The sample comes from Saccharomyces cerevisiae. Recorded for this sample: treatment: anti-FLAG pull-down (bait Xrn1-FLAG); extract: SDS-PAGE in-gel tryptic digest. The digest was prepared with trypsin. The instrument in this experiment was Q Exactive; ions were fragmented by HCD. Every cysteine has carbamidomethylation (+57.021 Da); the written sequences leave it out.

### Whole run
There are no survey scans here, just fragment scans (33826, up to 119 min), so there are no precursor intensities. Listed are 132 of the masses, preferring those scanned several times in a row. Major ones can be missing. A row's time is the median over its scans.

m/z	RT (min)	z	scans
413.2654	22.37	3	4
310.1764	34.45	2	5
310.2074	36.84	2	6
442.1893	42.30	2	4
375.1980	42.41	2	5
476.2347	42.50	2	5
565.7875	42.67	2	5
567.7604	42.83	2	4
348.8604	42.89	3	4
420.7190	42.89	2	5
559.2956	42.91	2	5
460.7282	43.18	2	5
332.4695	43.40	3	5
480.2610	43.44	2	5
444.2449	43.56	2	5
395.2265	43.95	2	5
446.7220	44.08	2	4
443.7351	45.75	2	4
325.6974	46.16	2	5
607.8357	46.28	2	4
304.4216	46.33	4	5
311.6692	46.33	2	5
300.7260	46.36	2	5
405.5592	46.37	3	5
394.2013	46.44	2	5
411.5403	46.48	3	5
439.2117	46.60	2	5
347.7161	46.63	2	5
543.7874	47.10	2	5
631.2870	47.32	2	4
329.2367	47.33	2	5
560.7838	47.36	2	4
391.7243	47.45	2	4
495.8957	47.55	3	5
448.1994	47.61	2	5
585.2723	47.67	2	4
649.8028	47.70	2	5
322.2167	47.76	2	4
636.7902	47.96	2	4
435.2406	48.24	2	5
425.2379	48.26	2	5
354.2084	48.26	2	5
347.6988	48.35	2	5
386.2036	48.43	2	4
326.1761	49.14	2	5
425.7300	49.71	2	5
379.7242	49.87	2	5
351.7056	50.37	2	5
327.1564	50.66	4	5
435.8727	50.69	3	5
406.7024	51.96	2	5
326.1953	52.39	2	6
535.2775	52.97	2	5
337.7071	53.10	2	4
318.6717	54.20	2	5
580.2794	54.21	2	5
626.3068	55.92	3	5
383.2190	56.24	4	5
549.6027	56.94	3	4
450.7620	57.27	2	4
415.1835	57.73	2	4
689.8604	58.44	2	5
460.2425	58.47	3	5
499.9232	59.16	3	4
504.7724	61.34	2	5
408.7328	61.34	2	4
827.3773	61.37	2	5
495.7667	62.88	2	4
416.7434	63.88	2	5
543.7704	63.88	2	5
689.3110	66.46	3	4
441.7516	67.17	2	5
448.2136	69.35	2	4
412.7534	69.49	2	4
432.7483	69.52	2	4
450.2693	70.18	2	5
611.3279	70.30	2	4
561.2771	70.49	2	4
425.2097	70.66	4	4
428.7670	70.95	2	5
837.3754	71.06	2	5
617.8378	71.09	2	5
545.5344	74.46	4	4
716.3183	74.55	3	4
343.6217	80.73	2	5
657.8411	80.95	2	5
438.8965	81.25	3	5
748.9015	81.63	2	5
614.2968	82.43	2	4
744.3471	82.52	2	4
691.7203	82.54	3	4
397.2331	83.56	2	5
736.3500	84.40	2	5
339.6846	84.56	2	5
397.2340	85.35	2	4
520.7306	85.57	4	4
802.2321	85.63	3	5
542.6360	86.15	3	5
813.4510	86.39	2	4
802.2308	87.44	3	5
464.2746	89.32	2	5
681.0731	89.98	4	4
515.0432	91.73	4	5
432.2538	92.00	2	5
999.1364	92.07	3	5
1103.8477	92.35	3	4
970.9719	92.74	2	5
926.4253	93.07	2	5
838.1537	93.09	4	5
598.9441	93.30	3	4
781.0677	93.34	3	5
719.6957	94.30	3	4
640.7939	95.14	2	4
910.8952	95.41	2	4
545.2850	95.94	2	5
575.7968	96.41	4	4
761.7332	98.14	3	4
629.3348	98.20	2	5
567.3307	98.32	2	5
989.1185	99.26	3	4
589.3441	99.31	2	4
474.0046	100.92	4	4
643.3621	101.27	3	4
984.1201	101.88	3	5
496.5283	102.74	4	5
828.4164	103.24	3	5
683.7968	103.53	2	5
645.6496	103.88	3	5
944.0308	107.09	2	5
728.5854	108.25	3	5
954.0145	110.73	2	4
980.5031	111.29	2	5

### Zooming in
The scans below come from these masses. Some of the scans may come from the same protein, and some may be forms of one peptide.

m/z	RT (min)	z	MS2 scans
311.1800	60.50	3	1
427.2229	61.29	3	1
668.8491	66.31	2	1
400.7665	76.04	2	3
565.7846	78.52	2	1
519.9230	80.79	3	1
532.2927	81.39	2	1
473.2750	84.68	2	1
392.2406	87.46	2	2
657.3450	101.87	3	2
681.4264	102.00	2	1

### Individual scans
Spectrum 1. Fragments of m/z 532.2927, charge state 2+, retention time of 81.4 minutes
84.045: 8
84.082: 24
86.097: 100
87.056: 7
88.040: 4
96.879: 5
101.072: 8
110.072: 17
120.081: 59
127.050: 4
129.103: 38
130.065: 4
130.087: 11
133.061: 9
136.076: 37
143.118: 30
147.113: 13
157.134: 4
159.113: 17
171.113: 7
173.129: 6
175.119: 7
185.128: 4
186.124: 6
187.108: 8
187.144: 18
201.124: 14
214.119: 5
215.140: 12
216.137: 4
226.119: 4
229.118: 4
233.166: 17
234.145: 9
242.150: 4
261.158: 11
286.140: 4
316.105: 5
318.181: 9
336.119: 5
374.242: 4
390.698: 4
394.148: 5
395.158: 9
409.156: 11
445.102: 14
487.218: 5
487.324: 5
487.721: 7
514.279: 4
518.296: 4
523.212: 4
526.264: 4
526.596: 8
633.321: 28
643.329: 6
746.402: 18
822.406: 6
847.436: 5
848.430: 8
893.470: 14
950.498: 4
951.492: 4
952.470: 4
Leading candidate: GLFIDQSGVK (confident, 99%)
Labelled peaks:
* 84.045 = immonium Q-NH3
* 84.082 = immonium K-NH3
* 86.097 = immonium L/I
* 88.040 = immonium D
* 101.072 = immonium Q
* 120.081 = immonium F
* 129.103 = y1-H2O
* 130.087 = y1-NH3
* 143.118 = a2
* 147.113 = y1
* 171.113 = b2
* 318.181 = b3
* 374.242 = LFI internal
* 518.296 = y5
* 633.321 = y6
* 746.402 = y7
* 893.470 = y8

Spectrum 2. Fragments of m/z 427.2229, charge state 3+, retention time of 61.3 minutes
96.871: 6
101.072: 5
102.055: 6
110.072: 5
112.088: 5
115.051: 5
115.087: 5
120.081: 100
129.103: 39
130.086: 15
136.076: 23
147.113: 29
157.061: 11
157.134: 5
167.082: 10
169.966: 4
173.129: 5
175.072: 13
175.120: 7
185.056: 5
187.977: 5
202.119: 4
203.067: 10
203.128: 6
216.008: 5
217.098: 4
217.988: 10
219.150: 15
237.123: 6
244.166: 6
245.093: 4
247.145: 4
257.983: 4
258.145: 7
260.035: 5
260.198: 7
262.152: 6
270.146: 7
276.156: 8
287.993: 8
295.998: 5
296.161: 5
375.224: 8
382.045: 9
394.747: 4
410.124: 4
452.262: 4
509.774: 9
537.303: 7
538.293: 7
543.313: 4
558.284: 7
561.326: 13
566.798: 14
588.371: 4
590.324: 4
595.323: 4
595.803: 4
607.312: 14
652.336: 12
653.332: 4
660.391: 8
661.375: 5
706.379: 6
Leading candidate: FNDDKVSVVEK (confident, 99%)
Labelled peaks:
* 102.055 = immonium E
* 120.081 = immonium F
* 129.103 = y1-H2O
* 130.086 = y1-NH3
* 147.113 = y1
* 245.093 = b2-NH3
* 258.145 = y2-H2O
* 276.156 = y2
* 375.224 = y3
* 394.747 = y7++
* 452.262 = y8++
* 509.774 = y9++
* 543.313 = y5-H2O
* 558.284 = y10-NH3++
* 561.326 = y5
* 566.798 = y10++
* 660.391 = y6

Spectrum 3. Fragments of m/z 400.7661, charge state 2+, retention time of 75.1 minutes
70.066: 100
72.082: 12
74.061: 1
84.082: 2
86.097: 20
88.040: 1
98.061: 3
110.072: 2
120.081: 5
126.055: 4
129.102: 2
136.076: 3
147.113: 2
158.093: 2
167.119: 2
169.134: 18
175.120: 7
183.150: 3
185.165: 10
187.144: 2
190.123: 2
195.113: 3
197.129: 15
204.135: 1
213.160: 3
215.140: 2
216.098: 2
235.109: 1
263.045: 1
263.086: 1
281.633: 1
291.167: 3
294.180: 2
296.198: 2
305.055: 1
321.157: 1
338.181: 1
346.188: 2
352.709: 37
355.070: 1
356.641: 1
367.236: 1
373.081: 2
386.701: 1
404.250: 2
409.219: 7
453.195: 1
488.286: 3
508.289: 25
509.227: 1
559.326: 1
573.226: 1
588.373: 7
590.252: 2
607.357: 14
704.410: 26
Leading candidate: LVALISGK (confident, 98%)
Labelled peaks:
* 72.082 = immonium V
* 84.082 = immonium K-NH3
* 86.097 = immonium L/I
* 129.102 = y1-H2O
* 147.113 = y1
* 185.165 = a2
* 204.135 = y2
* 213.160 = b2
* 291.167 = y3
* 404.250 = y4
* 588.373 = y6

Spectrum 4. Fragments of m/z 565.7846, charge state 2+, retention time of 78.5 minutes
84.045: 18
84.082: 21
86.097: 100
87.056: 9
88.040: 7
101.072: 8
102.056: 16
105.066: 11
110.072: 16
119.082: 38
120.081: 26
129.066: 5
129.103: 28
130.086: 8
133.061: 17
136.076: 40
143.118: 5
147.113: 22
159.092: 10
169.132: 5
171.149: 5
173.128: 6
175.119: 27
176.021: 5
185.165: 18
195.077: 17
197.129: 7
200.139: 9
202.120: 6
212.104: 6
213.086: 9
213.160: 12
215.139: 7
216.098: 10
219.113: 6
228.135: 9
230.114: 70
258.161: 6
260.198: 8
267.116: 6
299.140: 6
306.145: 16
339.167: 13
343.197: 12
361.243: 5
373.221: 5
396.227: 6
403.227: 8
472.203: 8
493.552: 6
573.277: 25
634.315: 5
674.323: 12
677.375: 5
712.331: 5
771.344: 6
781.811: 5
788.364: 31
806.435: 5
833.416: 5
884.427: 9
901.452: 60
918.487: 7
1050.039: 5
Leading candidate: TQLNTPWDR (confident, 99%)
Labelled peaks:
* 84.045 = immonium Q-NH3
* 86.097 = immonium L/I
* 87.056 = immonium N
* 88.040 = immonium D
* 101.072 = immonium Q
* 159.092 = immonium W
* 175.119 = y1
* 200.139 = LN-CO internal
* 202.120 = a2
* 212.104 = b2-H2O
* 213.086 = b2-NH3
* 216.098 = NT internal
* 228.135 = LN internal
* 230.114 = b2
* 343.197 = b3
* 573.277 = y4
* 674.323 = y5
* 771.344 = y6-NH3
* 788.364 = y6
* 884.427 = y7-NH3
* 901.452 = y7

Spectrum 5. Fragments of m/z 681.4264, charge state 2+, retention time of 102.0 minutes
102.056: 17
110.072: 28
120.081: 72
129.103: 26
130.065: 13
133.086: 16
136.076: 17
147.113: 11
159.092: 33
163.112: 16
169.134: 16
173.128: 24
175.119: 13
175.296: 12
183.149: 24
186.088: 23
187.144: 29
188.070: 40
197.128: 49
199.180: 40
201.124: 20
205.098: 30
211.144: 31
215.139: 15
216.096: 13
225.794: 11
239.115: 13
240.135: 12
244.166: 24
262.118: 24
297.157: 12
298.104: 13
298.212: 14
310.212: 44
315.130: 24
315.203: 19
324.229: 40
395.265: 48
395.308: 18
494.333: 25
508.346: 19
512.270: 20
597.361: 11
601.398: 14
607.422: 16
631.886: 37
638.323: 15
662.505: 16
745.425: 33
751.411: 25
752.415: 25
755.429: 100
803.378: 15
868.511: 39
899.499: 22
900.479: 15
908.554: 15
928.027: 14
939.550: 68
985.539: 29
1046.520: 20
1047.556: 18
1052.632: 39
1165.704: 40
Leading candidate: VPLIAIPTELAPK (confident, 99%)
Labelled peaks:
* 102.056 = immonium E
* 129.103 = y1-H2O
* 147.113 = y1
* 169.134 = a2
* 197.128 = b2
* 244.166 = y2
* 298.212 = LIA internal
* 310.212 = b3
* 315.203 = y3
* 324.229 = PLI internal
* 395.265 = PLIA internal
* 494.333 = b5
* 508.346 = PLIAI internal
* 512.270 = PTELA internal
* 607.422 = b6
* 631.886 = y12++
* 755.429 = y7
* 868.511 = y8
* 939.550 = y9
* 1052.632 = y10

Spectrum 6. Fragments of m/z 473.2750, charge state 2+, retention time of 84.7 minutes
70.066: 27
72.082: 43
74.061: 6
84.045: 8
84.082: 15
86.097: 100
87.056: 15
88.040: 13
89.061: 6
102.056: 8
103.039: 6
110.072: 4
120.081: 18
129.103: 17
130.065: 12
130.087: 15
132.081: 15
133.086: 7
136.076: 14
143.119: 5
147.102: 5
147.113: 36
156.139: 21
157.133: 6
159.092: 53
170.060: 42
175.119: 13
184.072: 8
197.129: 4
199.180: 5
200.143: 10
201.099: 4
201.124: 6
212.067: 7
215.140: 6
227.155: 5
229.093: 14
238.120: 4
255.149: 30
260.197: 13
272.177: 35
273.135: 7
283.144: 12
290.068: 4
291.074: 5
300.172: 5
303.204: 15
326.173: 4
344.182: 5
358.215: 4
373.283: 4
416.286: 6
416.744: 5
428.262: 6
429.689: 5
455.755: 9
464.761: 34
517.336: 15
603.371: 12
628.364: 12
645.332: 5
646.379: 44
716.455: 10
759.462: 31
Leading candidate: WLETIGVK (confident, 99%)
Labelled peaks:
* 72.082 = immonium V
* 74.061 = immonium T
* 84.045 = immonium E-H2O
* 84.082 = immonium K-NH3
* 86.097 = immonium L/I
* 102.056 = immonium E
* 129.103 = y1-H2O
* 130.087 = y1-NH3
* 147.113 = y1
* 159.092 = immonium W
* 197.129 = TI-H2O internal
* 215.140 = TI internal
* 272.177 = a2
* 300.172 = b2
* 303.204 = y3
* 326.173 = LET-H2O internal
* 344.182 = LET internal
* 416.286 = y4
* 464.761 = p-NH3++
* 517.336 = y5
* 628.364 = y6-H2O
* 646.379 = y6
* 759.462 = y7

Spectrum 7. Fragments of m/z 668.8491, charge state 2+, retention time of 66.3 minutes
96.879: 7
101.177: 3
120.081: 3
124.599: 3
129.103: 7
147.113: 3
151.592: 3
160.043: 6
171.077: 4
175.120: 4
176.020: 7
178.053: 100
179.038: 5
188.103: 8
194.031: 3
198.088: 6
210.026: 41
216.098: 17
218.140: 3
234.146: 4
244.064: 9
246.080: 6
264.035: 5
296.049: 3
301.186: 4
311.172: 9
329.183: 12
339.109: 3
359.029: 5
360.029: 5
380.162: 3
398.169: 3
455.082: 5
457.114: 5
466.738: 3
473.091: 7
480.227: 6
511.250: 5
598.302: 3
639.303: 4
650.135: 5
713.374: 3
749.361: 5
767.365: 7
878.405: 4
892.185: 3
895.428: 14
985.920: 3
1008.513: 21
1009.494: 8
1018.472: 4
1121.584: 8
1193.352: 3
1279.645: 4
Leading candidate: NTLLQQQNYSK (confident, 99%)
Labelled peaks:
* 129.103 = y1-H2O
* 147.113 = y1
* 188.103 = a2
* 198.088 = b2-H2O
* 216.098 = b2
* 234.146 = y2
* 301.186 = a3
* 311.172 = b3-H2O
* 329.183 = b3
* 511.250 = y4
* 639.303 = y5
* 749.361 = y6-H2O
* 767.365 = y6
* 878.405 = y7-NH3
* 895.428 = y7
* 1008.513 = y8
* 1121.584 = y9

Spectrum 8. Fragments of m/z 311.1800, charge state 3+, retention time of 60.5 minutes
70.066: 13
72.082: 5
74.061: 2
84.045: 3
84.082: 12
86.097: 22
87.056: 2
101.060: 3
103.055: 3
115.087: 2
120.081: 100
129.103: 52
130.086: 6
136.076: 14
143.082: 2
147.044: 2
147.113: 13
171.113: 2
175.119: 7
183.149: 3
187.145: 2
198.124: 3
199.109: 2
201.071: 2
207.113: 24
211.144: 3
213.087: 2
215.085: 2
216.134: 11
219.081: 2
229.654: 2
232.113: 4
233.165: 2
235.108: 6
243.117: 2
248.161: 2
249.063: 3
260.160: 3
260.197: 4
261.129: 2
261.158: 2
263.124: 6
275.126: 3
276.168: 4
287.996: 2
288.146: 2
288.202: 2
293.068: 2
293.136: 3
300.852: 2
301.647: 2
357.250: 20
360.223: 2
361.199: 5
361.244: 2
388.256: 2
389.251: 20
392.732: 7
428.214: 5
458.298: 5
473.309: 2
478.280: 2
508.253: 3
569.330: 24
Leading candidate: FSKPDPLK (confident, 99%)
Labelled peaks:
* 70.066 = immonium P
* 74.061 = y1++
* 84.082 = immonium K-NH3
* 86.097 = immonium L/I
* 120.081 = immonium F
* 129.103 = y1-H2O
* 130.086 = y1-NH3
* 147.113 = y1
* 183.149 = PL-CO internal
* 198.124 = SK-H2O internal
* 207.113 = a2
* 211.144 = PL internal
* 213.087 = PD internal
* 216.134 = SK internal
* 235.108 = b2
* 260.197 = y2
* 288.146 = b5++
* 357.250 = y3
* 392.732 = y7++
* 428.214 = SKPD internal
* 569.330 = y5

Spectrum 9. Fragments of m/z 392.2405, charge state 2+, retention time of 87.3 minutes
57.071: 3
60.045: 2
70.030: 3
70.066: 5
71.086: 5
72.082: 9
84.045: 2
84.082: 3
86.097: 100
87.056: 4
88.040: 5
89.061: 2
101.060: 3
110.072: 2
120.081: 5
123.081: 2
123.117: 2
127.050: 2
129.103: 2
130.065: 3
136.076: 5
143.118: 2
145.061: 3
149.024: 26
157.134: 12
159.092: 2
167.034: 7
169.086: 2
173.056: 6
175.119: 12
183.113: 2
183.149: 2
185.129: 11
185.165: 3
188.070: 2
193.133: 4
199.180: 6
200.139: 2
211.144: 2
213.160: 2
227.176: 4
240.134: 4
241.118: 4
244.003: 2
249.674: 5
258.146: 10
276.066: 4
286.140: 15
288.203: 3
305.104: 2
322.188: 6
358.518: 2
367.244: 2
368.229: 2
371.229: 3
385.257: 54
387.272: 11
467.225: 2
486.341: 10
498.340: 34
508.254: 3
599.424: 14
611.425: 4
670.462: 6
Leading candidate: DGLLPLR (leaning, 70%)
Labelled peaks:
* 70.066 = immonium P
* 86.097 = immonium L/I
* 88.040 = a1
* 145.061 = a2
* 173.056 = b2
* 175.119 = y1
* 183.149 = LP-CO internal
* 199.180 = LL-CO internal
* 211.144 = LP internal
* 227.176 = LL internal
* 249.674 = y4++
* 258.146 = a3
* 286.140 = b3
* 288.203 = y2
* 367.244 = y3-H2O
* 368.229 = y3-NH3
* 385.257 = y3
* 498.340 = y4
* 611.425 = y5

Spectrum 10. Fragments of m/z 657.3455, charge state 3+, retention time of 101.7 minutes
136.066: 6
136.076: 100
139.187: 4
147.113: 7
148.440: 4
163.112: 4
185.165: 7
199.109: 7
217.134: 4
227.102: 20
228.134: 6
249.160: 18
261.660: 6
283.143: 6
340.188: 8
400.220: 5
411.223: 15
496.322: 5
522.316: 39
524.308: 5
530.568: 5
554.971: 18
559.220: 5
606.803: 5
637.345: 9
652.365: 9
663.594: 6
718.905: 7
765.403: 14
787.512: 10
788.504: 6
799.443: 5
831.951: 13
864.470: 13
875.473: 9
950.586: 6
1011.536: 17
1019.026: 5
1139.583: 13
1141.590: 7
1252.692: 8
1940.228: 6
Leading candidate: SGYPEIALQFVQDPHIR (confident, 99%)
Labelled peaks:
* 136.076 = immonium Y
* 199.109 = PE-CO internal
* 227.102 = PE internal
* 228.134 = VQ internal
* 261.660 = y4++
* 340.188 = PEI internal
* 411.223 = PEIA internal
* 522.316 = y4
* 524.308 = PEIAL internal
* 554.971 = y14+++
* 637.345 = y5
* 652.365 = PEIALQ internal
* 718.905 = y12++
* 765.403 = y6
* 831.951 = y14++
* 864.470 = y7
* 1011.536 = y8
* 1139.583 = y9
* 1252.692 = y10

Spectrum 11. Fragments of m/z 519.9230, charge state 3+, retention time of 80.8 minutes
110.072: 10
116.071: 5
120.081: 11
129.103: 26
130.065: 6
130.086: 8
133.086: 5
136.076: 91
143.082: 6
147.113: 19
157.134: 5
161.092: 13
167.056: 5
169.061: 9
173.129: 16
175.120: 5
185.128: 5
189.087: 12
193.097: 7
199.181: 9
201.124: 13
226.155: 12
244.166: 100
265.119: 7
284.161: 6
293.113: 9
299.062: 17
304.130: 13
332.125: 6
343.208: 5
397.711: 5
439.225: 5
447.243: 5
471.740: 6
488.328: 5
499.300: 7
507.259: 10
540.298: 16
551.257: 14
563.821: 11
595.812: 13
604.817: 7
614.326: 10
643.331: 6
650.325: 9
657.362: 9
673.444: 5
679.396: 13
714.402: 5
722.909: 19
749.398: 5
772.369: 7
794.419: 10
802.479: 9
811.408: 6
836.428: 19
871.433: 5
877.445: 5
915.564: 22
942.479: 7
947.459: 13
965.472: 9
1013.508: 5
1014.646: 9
Leading candidate: EGYESVVHALNDPK (confident, 99%)
Labelled peaks:
* 110.072 = immonium H
* 129.103 = y1-H2O
* 130.086 = y1-NH3
* 136.076 = immonium Y
* 147.113 = y1
* 169.061 = b2-H2O
* 226.155 = y2-H2O
* 244.166 = y2
* 332.125 = b3-H2O
* 397.711 = y7++
* 447.243 = y8++
* 540.298 = y10++
* 595.812 = y11-H2O++
* 604.817 = y11++
* 657.362 = y6
* 794.419 = y7

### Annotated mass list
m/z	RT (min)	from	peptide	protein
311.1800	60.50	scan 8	FSKPDPLK	SAC1
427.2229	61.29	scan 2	FNDDKVSVVEK	UBP6
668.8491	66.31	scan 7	NTLLQQQNYSK	SWI1
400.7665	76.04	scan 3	LVALISGK	DOP1
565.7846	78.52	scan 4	TQLNTPWDR	GFD2
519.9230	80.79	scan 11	EGYESVVHALNDPK	SAC1
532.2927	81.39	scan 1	GLFIDQSGVK	DPB2
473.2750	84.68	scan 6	WLETIGVK	GFD2
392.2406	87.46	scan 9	DGLLPLR (uncertain)	-
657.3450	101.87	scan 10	SGYPEIALQFVQDPHIR	COP1
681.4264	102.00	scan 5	VPLIAIPTELAPK	SSD1

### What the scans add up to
- Scans 4 and 6: 2 peptides of Good for full DBP5 activity protein 2 (GFD2, P25370). These scans cover residues 79-87 and 394-401 of its 566 residues.
- Scans 8 and 11: 2 peptides of Phosphatidylinositol-3-phosphatase SAC1 (SAC1, P32368). These scans cover residues 316-329 and 614-621 of its 623 residues.